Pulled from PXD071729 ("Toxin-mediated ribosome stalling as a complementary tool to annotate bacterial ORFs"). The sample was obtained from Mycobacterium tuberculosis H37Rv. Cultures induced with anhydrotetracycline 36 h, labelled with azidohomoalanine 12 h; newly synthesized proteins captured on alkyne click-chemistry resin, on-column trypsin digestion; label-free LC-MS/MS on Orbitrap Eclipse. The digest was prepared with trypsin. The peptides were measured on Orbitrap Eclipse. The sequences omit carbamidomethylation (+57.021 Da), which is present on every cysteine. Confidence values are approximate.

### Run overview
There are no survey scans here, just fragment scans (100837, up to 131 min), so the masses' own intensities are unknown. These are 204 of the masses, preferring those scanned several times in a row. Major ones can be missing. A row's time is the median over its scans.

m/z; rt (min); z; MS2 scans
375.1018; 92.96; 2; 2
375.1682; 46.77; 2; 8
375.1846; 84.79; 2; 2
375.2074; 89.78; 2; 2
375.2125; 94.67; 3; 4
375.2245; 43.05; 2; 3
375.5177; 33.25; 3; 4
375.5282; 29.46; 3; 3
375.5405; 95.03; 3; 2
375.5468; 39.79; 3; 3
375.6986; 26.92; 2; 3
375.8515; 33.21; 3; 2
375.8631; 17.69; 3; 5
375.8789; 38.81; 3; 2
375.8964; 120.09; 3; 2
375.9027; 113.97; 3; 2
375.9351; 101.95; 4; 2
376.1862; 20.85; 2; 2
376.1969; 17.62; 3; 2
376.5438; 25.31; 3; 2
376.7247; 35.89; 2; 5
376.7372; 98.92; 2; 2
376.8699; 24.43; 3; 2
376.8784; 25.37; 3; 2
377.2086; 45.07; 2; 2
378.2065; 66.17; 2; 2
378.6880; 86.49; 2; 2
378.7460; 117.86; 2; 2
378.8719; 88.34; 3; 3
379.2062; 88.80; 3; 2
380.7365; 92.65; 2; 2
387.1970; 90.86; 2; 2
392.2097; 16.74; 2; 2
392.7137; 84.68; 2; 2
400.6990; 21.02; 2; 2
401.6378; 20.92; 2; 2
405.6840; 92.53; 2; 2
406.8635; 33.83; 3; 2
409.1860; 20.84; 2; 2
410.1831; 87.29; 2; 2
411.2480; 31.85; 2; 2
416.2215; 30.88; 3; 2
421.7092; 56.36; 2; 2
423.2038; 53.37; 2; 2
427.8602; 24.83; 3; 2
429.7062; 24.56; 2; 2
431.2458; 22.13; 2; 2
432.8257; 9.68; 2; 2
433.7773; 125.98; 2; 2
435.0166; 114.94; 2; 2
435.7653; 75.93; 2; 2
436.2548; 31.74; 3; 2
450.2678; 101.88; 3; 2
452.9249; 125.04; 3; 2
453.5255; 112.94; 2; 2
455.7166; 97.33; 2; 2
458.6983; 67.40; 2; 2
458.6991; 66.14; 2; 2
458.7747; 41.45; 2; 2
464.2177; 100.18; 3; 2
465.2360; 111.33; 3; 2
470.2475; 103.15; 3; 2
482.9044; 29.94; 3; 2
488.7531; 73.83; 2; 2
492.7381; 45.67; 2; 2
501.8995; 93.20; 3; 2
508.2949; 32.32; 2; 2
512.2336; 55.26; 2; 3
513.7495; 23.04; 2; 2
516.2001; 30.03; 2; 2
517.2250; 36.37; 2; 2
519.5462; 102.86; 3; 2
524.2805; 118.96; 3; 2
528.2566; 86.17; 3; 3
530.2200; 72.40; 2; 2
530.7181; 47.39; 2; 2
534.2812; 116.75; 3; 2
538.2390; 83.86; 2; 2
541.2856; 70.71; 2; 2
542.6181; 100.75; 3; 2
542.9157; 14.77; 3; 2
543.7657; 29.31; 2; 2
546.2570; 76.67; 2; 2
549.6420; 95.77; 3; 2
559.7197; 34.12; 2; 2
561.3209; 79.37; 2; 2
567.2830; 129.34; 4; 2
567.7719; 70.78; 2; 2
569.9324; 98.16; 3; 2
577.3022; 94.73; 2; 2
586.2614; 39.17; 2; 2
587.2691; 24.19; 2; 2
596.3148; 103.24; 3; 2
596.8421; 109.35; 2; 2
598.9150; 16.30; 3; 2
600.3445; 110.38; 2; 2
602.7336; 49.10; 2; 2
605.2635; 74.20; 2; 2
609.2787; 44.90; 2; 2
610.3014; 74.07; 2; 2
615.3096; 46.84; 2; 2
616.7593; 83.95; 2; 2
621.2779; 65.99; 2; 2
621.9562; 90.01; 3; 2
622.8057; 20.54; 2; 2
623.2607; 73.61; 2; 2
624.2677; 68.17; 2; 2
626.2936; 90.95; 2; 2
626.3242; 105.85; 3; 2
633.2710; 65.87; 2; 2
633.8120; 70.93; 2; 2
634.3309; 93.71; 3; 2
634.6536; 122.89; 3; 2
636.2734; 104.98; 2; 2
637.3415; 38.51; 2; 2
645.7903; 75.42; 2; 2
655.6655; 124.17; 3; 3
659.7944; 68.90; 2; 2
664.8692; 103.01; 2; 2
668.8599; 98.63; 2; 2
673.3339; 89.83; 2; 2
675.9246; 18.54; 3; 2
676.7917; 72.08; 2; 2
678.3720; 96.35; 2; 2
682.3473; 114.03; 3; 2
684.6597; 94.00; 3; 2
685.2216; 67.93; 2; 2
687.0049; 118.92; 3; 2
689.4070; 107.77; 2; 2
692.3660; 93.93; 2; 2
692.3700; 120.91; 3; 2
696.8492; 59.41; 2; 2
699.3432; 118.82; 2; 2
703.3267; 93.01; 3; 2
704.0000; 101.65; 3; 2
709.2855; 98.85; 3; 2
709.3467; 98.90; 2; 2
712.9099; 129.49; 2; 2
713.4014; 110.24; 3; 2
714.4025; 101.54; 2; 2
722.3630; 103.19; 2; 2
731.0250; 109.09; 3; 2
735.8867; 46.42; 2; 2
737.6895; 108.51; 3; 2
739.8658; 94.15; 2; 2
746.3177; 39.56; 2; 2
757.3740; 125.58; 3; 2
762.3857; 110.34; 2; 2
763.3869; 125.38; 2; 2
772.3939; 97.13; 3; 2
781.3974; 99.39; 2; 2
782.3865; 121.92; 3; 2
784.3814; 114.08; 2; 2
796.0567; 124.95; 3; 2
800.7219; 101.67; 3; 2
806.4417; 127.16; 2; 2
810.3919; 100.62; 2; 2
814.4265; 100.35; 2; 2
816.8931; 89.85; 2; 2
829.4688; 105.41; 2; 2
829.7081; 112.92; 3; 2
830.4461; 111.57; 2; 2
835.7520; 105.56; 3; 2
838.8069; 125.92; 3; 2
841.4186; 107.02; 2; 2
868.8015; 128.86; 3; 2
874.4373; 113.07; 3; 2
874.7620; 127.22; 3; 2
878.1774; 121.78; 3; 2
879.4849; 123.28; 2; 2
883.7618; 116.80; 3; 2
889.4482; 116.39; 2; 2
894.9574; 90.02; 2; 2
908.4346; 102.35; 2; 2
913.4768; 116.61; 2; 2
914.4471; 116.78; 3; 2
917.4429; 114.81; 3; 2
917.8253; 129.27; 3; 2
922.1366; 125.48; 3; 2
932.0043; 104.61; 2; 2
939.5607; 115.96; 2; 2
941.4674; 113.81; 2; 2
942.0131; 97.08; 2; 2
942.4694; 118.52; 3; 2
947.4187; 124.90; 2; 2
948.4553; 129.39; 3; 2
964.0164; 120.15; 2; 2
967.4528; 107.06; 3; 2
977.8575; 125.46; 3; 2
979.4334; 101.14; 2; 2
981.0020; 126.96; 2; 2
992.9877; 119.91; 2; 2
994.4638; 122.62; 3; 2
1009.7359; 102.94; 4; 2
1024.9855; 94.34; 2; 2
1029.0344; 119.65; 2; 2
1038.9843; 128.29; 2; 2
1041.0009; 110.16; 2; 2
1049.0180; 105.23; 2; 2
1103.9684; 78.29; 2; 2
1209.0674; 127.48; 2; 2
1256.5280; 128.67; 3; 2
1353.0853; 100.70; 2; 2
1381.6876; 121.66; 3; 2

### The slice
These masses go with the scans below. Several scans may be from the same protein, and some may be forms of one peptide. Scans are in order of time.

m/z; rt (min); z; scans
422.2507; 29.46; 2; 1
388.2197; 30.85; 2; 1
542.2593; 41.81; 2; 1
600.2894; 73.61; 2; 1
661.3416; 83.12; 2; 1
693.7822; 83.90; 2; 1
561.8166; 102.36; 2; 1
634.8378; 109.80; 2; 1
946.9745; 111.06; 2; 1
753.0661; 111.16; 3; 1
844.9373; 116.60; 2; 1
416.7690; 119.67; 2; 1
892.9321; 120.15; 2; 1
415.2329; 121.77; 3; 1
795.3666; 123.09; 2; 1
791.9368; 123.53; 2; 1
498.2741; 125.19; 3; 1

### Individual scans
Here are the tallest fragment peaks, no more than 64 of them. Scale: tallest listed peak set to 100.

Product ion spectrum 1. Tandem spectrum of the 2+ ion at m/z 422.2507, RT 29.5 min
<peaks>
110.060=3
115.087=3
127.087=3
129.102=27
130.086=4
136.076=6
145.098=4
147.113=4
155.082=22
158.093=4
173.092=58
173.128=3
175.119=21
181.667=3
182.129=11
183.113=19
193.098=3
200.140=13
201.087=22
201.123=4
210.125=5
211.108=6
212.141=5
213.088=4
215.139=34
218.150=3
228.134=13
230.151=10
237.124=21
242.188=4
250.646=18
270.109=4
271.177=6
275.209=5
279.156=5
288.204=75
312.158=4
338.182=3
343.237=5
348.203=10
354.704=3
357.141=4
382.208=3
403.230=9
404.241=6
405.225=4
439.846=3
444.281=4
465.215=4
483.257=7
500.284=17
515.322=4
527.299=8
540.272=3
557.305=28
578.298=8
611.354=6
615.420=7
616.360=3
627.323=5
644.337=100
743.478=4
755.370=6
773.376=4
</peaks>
Labelled peaks: 215.139 (y_2 +PV), 343.237 (y_3 +K), 444.281 (y_4 +T), 515.322 (y_5 +A), 616.360 (y_6 +T), 228.134 (b_2 +QV), 210.125 (b_2-H2O), 211.108 (b_2-NH3), 312.158 (b_3-NH3), 382.208 (b_4-H2O), 483.257 (b_5-H2O), 611.354 (b_6-H2O), 354.704 (b_7-H2O^2), 200.140 (a_2)
Proposed peptide: QVTATKPV - 0.90

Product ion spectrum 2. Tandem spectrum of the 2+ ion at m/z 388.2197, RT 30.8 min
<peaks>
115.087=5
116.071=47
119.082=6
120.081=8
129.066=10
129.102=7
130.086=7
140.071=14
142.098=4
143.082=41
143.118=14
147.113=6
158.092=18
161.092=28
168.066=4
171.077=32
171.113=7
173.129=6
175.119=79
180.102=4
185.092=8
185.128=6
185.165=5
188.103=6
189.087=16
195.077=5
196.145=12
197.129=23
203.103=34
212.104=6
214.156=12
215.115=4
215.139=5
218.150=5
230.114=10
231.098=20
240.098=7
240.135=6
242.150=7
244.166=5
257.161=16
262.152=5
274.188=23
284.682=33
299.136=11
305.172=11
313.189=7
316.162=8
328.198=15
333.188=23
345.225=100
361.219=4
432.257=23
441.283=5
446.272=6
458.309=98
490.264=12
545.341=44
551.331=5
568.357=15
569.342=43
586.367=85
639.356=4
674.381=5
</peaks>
Labelled peaks: 175.119 (y_1 +R), 333.188 (y_3 +TG), 432.257 (y_4 +V), 545.341 (y_5 +L), 674.381 (y_6 +E), 231.098 (b_2 +TE), 158.092 (y_1-NH3), 215.115 (y_2-NH3), 316.162 (y_3-NH3), 203.103 (a_2)
Proposed peptide: TELVTGR - 0.98

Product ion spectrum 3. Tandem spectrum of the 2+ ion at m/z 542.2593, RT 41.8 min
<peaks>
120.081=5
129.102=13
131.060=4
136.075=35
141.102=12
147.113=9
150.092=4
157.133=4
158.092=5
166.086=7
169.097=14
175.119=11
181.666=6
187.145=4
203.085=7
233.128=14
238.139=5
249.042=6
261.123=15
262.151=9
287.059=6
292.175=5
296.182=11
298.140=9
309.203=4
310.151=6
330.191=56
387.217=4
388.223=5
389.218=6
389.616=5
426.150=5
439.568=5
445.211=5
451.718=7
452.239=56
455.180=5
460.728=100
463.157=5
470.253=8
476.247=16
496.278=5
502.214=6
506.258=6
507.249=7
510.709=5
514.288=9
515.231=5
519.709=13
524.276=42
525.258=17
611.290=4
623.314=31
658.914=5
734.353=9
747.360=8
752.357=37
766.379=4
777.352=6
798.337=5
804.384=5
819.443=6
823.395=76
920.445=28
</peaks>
Labelled peaks: 147.113 (y_1 +K), 389.218 (y_4 +GGQ), 476.247 (y_5 +S), 623.314 (y_6 +F), 752.357 (y_7 +E), 823.395 (y_8 +A), 920.445 (y_9 +P), 460.728 (y_9^2), 261.123 (b_2 +YP), 129.102 (y_1-H2O), 734.353 (y_7-H2O), 451.718 (y_9-H2O^2), 233.128 (a_2), 141.102 (int. PA-CO), 169.097 (int. PA), 298.140 (int. PAE), 445.211 (int. PAEF), 120.081 (F immonium), 136.075 (Y immonium)
Proposed peptide: YPAEFSGGQK - 0.99

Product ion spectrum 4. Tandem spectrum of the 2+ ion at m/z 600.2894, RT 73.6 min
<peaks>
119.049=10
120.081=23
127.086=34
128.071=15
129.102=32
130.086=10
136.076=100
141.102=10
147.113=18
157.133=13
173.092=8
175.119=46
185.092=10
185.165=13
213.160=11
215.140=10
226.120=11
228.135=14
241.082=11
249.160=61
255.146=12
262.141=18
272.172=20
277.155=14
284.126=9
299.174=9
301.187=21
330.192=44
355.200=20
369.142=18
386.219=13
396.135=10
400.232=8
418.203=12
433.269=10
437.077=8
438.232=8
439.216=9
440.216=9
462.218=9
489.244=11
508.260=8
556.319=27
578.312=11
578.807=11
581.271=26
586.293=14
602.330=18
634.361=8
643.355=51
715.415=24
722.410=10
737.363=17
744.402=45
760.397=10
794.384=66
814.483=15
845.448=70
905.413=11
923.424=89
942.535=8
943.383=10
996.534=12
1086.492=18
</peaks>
Labelled peaks: 175.119 (y_1 +R), 418.203 (y_4 +AGD), 581.271 (y_5 +Y), 737.363 (y_7 +GV), 794.384 (y_8 +G), 923.424 (y_9 +E), 462.218 (y_9^2), 1086.492 (y_10 +Y), 277.155 (b_2 +LY), 905.413 (y_9-H2O), 249.160 (a_2), 136.076 (Y immonium)
Proposed peptide: LYEGGVYAGDR - 0.99

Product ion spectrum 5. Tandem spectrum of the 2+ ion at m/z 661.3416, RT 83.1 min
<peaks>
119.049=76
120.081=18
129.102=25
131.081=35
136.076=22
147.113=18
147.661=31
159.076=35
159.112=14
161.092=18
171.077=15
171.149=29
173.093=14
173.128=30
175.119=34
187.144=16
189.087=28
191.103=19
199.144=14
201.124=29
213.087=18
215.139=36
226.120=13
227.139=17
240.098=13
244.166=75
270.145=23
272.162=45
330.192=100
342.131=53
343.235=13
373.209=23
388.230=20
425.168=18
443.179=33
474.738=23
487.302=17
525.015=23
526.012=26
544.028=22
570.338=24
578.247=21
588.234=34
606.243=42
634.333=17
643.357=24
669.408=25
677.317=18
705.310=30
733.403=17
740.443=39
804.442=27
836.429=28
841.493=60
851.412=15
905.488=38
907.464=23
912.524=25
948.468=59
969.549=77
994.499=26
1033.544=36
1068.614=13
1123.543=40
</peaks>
Labelled peaks: 175.119 (y_1 +R), 836.429 (y_7), 907.464 (y_8 +A), 994.499 (y_9 +S), 1123.543 (y_10 +E), 199.144 (b_2 +VV), 171.149 (a_2), 136.076 (Y immonium)
Proposed peptide: VVESAGVNDLYR - 0.90
Probable second peptide in the scan: TSVGATAVM(+15.99)VAAAR/2 at m/z 660.85, with 189.087 (b_2), 388.230 (y_4), 487.302 (y_5), 634.333 (y_6), 733.403 (y_7), 804.442 (y_8), 905.488 (y_9), 1033.544 (y_11)

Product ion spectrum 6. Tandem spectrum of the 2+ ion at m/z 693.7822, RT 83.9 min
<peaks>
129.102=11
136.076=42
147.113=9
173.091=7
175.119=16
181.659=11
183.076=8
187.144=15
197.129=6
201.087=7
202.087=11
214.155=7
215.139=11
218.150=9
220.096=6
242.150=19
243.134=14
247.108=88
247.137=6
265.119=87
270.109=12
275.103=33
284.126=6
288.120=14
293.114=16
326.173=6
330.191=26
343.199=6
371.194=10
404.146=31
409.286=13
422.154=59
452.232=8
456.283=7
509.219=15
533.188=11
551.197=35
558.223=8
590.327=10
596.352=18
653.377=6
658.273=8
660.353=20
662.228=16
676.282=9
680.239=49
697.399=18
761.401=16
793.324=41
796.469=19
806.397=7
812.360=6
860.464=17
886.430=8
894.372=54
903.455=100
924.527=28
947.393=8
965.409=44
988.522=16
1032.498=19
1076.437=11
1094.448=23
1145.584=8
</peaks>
Labelled peaks: none
Proposed peptide: not identified
Part of the spectrum fits: AGILEPSETSQVR/2 at m/z 693.87, with 175.119 (y_1), 242.150 (b_3), 590.327 (y_5), 806.397 (y_7), 903.455 (y_8), 1032.498 (y_9), 1145.584 (y_10)

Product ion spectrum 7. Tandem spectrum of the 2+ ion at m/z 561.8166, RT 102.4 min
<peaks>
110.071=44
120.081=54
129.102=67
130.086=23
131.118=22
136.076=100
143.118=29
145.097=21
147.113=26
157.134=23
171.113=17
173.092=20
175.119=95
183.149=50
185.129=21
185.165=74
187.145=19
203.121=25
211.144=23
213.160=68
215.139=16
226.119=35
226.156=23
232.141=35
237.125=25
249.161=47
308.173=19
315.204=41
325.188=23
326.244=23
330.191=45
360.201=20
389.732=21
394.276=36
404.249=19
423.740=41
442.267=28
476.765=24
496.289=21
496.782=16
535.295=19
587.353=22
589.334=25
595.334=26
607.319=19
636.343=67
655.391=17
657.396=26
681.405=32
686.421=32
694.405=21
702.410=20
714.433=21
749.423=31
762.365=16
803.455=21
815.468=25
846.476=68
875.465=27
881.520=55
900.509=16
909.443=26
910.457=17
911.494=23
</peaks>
Labelled peaks: 147.113 (y_1 +K), 404.249 (y_4 +GIS), 535.295 (y_5 +M), 636.343 (y_6 +T), 749.423 (y_7 +I), 846.476 (y_8 +P), 423.740 (y_8^2), 129.102 (y_1-H2O), 130.086 (y_1-NH3), 249.161 (a_2), 136.076 (Y immonium)
Proposed peptide: LYPITMGISK - 0.99

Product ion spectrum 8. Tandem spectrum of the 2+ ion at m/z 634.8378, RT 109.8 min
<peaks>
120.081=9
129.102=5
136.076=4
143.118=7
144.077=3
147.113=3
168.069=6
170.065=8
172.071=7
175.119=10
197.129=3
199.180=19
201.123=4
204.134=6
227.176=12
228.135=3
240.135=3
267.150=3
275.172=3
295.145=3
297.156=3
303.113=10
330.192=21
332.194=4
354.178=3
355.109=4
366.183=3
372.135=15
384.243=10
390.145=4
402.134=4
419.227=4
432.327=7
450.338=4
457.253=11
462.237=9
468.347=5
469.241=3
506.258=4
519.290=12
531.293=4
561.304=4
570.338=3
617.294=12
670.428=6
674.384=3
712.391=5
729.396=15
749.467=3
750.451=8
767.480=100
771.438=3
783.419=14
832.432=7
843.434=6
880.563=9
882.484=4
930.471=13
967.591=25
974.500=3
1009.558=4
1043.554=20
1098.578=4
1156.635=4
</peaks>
Labelled peaks: 175.119 (y_1 +R), 712.391 (y_5), 783.419 (y_6 +A), 882.484 (y_7 +V), 1098.578 (y_9 +DT), 143.118 (a_2), 120.081 (F immonium), 136.076 (Y immonium)
Proposed peptide: GLDTVAFNIYR - 0.90
Probable second peptide in the scan: ILLSNPAVWEK/2 at m/z 635.36, with 147.113 (y_1), 227.176 (b_2), 462.237 (y_3), 561.304 (y_4), 729.396 (y_6), 843.434 (y_7), 930.471 (y_8), 1043.554 (y_9), 1156.635 (y_10)

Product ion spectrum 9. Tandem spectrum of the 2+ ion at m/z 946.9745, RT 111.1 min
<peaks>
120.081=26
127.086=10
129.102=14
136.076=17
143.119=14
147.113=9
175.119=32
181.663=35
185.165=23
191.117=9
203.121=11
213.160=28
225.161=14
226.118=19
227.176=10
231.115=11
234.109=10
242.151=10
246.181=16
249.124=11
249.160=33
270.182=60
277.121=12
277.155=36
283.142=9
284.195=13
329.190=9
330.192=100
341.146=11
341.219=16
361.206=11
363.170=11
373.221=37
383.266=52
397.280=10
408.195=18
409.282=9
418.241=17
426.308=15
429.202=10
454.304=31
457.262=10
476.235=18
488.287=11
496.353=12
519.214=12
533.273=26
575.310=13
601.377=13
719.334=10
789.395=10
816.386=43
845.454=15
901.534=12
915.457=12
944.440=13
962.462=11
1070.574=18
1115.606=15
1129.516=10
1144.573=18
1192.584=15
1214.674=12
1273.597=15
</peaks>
Labelled peaks: 175.119 (y_1 +R), 418.241 (y_4 +ATA), 533.273 (y_5 +D), 719.334 (y_7 +AD), 816.386 (y_8 +P), 944.440 (y_9 +Q), 1144.573 (y_11 +SL), 1273.597 (y_12 +E), 277.155 (b_2 +YI), 408.195 (b_3 +M), 329.190 (y_3-H2O), 249.160 (a_2), 136.076 (Y immonium)
Proposed peptide: YIMVIESLQPADDATAR - 0.99

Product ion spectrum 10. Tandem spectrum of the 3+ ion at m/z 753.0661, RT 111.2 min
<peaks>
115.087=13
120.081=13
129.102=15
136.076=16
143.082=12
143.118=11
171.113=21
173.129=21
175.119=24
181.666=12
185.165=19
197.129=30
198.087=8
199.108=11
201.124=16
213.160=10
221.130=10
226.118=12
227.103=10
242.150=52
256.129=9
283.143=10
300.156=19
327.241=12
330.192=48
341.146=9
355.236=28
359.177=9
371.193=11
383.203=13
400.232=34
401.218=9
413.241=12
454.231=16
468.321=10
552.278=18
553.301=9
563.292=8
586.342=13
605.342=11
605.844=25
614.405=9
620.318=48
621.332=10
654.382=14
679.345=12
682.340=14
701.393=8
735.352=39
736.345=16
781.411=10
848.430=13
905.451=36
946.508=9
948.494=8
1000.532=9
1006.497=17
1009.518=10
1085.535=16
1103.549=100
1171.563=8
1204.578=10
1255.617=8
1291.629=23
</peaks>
Labelled peaks: 175.119 (y_1 +R), 400.232 (y_3 +PQ), 563.292 (y_4 +Y), 620.318 (y_5 +G), 735.352 (y_6 +D), 848.430 (y_7 +I), 905.451 (y_8 +G), 1006.497 (y_9 +T), 1103.549 (y_10 +P), 552.278 (y_10^2), 1291.629 (y_12 +ST), 143.082 (b_2 +AA), 242.150 (b_3 +V), 355.236 (b_4 +I), 468.321 (b_5 +I), 654.382 (b_7 +AD), 383.203 (y_3-NH3), 1085.535 (y_10-H2O), 115.087 (a_2), 327.241 (a_4), 143.118 (int. AV-CO), 171.113 (int. AV), 185.165 (int. VI-CO), 199.108 (int. TP), 213.160 (int. VI), 226.118 (int. PQ), 256.129 (int. PTG), 300.156 (int. IAD), 371.193 (int. ADLA), 413.241 (int. IIAD), 136.076 (Y immonium)
Proposed peptide: AAVIIADLAQSTPTGIDGYPQR - 0.99

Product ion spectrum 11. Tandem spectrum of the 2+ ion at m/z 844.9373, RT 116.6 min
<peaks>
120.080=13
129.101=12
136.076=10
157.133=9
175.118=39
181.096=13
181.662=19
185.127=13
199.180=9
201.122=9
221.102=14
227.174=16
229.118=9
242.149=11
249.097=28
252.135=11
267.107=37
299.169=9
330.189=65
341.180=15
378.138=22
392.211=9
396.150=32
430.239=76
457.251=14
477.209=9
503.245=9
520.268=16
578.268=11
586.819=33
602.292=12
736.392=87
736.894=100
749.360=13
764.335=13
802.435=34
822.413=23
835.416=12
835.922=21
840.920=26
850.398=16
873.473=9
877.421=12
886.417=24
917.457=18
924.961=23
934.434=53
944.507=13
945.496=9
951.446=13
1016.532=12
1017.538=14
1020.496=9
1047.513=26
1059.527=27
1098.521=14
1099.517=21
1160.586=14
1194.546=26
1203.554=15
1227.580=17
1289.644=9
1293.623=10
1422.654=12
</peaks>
Labelled peaks: 175.118 (y_1 +R), 578.268 (y_5), 764.335 (y_7 +AD), 877.421 (y_8 +L), 934.434 (y_9 +G), 1047.513 (y_10 +L), 1160.586 (y_11 +L), 1289.644 (y_12 +E), 242.149 (b_2 +LQ), 299.169 (b_3 +G), 835.922 (precursor-H2O^2)
Proposed peptide: LQGTELLGLADNAMSR - 0.99
Probable second peptide in the scan: LANDPTAPAPDKLQFTTFGDPTGR/3 at m/z 844.09, with 185.127 (b_2), 430.239 (y_4), 850.398 (y_8), 951.446 (y_9), 1098.521 (y_10)

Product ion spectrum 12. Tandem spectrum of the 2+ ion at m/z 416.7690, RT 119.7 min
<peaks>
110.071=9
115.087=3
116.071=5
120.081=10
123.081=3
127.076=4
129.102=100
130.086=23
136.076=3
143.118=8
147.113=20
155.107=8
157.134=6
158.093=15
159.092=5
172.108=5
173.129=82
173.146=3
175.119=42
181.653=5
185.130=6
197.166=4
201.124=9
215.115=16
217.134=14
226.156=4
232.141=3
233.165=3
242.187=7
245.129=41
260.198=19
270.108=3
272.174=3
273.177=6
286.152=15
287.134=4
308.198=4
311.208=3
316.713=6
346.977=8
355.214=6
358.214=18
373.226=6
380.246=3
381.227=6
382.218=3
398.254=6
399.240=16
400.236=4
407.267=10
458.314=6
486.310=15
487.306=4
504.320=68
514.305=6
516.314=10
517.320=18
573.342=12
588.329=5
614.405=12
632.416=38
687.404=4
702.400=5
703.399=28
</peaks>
Labelled peaks: 147.113 (y_1 +K), 260.198 (y_2 +I), 407.267 (y_3 +F), 504.320 (y_4 +P), 632.416 (y_5 +K), 316.713 (y_5^2), 201.124 (b_2 +SL), 573.342 (b_5 +KPF), 129.102 (y_1-H2O), 130.086 (y_1-NH3), 242.187 (y_2-H2O), 486.310 (y_4-H2O), 308.198 (y_5-NH3^2), 311.208 (b_3-H2O), 173.129 (a_2), 358.214 (int. PFI), 373.226 (int. KPF), 120.081 (F immonium)
Proposed peptide: SLKPFIK - 0.99

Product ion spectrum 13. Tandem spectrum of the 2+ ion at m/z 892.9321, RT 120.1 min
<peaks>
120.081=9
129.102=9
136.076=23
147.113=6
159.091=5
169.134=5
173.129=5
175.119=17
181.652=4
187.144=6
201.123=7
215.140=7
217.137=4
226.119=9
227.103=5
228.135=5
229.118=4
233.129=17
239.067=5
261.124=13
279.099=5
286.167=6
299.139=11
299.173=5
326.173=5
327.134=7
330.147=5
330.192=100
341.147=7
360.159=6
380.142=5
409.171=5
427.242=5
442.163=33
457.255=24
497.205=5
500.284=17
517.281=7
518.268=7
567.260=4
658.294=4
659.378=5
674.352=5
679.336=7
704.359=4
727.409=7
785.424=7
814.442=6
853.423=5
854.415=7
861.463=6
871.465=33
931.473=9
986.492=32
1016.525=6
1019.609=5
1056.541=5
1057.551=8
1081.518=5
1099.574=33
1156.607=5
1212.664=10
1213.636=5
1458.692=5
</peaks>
Labelled peaks: 175.119 (y_1 +R), 500.284 (y_4 +PLD), 727.409 (y_7 +GGL), 814.442 (y_8 +S), 871.465 (y_9 +G), 986.492 (y_10 +D), 1099.574 (y_11 +L), 1212.664 (y_12 +L), 327.134 (b_2 +YY), 442.163 (b_3 +D), 299.139 (a_2), 228.135 (int. GGL), 326.173 (int. PLD), 360.159 (int. DML), 136.076 (Y immonium)
Proposed peptide: YYDMLLDGSGGLPLDR - 0.99

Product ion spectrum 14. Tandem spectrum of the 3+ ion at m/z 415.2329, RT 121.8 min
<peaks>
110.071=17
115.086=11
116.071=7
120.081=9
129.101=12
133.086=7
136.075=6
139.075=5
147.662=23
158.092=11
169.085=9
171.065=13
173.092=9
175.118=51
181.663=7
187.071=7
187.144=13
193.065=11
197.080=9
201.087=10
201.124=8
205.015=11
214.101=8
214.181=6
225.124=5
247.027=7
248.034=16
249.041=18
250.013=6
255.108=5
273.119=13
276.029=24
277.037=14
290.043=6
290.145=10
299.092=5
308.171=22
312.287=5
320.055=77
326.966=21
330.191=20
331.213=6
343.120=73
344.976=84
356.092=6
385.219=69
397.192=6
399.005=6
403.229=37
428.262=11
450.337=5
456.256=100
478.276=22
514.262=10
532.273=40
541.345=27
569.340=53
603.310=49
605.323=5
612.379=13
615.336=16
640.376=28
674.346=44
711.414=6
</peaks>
Labelled peaks: 175.118 (y_1 +R), 290.145 (y_2 +D), 403.229 (y_3 +L), 532.273 (y_4 +E), 603.310 (y_5 +A), 674.346 (y_6 +A), 385.219 (b_3 +RLD), 456.256 (b_4 +A), 569.340 (b_5 +I), 640.376 (b_6 +A), 711.414 (b_7 +A), 158.092 (y_1-NH3), 273.119 (y_2-NH3), 514.262 (y_4-H2O), 428.262 (a_4), 541.345 (a_5), 612.379 (a_6), 173.092 (int. AE-CO), 187.071 (int. DA), 201.087 (int. AE)
Proposed peptide: RLDAIAAELDR picked at isotope +1 - 0.99

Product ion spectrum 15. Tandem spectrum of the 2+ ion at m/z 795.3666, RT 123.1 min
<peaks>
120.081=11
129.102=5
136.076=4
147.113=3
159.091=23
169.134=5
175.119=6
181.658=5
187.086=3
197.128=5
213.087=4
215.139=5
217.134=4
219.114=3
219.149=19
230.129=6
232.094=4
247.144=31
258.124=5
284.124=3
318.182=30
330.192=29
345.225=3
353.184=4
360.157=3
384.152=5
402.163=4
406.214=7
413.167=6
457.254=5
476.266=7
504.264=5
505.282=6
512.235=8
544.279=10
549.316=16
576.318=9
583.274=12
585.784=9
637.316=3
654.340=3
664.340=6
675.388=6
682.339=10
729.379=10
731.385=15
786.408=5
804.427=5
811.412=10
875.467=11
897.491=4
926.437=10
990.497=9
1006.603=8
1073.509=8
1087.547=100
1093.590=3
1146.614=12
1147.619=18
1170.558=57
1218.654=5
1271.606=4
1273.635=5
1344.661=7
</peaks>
Labelled peaks: 175.119 (y_1 +R), 345.225 (y_3 +LG), 549.316 (y_5 +GF), 664.340 (y_6 +D), 811.412 (y_7 +F), 406.214 (y_7^2), 926.437 (y_8 +D), 1073.509 (y_9 +F), 1170.558 (y_10 +P), 585.784 (y_10^2), 1271.606 (y_11 +T), 232.094 (b_3 +SGS), 402.163 (b_5-H2O), 360.157 (int. PFD), 120.081 (F immonium)
Proposed peptide: SGSSTPFDFDGFLGR - 0.99
Probable second peptide in the scan: VFAWPDAEVAVMGAK/2 at m/z 795.90, with 147.113 (y_1), 247.144 (b_2), 318.182 (b_3), 504.264 (b_4), 505.282 (y_5), 576.318 (y_6), 675.388 (y_7), 804.427 (y_8), 875.467 (y_9), 990.497 (y_10), 1087.547 (y_11), 1273.635 (y_12), 1344.661 (y_13)

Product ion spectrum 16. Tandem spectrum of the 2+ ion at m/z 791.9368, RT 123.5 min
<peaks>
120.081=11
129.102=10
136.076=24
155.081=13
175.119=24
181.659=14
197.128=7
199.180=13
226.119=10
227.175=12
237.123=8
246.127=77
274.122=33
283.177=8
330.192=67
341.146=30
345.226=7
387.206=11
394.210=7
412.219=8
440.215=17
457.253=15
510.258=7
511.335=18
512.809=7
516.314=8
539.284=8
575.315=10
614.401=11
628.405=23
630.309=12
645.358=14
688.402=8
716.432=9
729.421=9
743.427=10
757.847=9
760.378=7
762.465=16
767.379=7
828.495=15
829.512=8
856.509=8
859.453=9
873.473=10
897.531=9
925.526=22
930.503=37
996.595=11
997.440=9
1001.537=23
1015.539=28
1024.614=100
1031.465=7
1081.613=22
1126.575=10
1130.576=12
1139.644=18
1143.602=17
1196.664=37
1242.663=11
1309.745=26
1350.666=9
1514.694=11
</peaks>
Labelled peaks: 175.119 (y_1 +R), 345.226 (y_3 +AV), 614.401 (y_6 +AVV), 729.421 (y_7 +D), 828.495 (y_8 +V), 1024.614 (y_10 +PV), 512.809 (y_10^2), 1139.644 (y_11 +D), 1196.664 (y_12 +G), 1309.745 (y_13 +L), 274.122 (b_2 +CI), 387.206 (b_3 +L), 246.127 (a_2)
Proposed peptide: CILGDPVVDAVVAVR - 0.99

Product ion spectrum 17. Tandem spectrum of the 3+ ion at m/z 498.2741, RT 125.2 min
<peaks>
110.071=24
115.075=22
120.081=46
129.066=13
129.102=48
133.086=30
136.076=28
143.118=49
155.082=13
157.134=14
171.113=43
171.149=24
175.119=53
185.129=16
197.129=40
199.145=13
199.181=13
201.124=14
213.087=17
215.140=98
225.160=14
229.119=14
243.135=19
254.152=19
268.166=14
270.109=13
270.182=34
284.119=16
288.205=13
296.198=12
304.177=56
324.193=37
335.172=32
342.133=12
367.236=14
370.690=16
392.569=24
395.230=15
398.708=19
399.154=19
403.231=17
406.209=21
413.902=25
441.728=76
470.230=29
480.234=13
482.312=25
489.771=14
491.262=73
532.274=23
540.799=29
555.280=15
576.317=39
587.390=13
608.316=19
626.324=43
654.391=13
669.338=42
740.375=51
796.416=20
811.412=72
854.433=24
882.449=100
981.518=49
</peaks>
Labelled peaks: 175.119 (y_1 +R), 403.231 (y_3 +LD), 532.274 (y_4 +E), 669.338 (y_5 +H), 335.172 (y_5^2), 740.375 (y_6 +A), 370.690 (y_6^2), 811.412 (y_7 +A), 406.209 (y_7^2), 882.449 (y_8 +A), 441.728 (y_8^2), 981.518 (y_9 +V), 491.262 (y_9^2), 540.799 (y_10^2 +V), 576.317 (y_11^2 +A), 243.135 (b_2 +EI), 324.193 (b_3-H2O), 395.230 (b_4-H2O), 215.140 (a_2), 143.118 (int. VA-CO), 171.113 (int. VA), 171.149 (int. VV-CO), 199.145 (int. VV), 201.124 (int. LD-CO), 229.119 (int. LD), 270.182 (int. VAV), 110.071 (H immonium)
Proposed peptide: EIVAVVAAAHELDR - 0.99

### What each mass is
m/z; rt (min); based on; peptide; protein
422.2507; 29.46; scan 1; QVTATKPV; lprA
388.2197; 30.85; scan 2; TELVTGR; oppD
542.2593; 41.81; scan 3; YPAEFSGGQK; oppD
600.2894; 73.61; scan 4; LYEGGVYAGDR; SteA-like C-terminal domain-containing protein (O33198)
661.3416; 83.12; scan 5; VVESAGVNDLYR; oppD
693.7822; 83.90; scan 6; not assigned; -
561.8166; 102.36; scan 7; LYPITMGISK; rmlA
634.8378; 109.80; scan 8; GLDTVAFNIYR; Conserved protein (O05296)
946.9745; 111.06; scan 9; YIMVIESLQPADDATAR; lppW
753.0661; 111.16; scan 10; AAVIIADLAQSTPTGIDGYPQR; lppW
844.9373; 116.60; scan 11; LQGTELLGLADNAMSR; oppD
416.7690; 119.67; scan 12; SLKPFIK; SteA-like C-terminal domain-containing protein (O33198)
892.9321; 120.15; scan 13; YYDMLLDGSGGLPLDR; lppW
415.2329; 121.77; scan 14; RLDAIAAELDR picked at isotope +1; Rv0025
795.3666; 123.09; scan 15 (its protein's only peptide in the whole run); SGSSTPFDFDGFLGR; parD1 (rests on one peptide)
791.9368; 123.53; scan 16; CILGDPVVDAVVAVR; glnA3
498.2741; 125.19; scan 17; EIVAVVAAAHELDR; Rv0025

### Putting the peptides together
- Scans 2, 3, 5 and 11: 4 peptides of Oligopeptide transport ATP-binding protein OppD (oppD, P9WQJ5). These scans cover residues 70-85, 233-244, 320-326 and 496-505 of its 612 residues.
- Scans 4 and 12: 2 peptides of SteA-like C-terminal domain-containing protein (Rv1697, O33198). These scans cover residues 108-118 and 197-203 of its 393 residues.
- Scans 9, 10 and 13: 3 peptides of Putative lipoprotein LppW (lppW, P9WK67). These scans cover residues 205-242 and 282-298 of its 314 residues.
- Scans 14 and 17: 2 peptides of Uncharacterized protein Rv0025 (Rv0025, P9WMA1). These scans cover residues 50-60 and 89-102 of its 120 residues.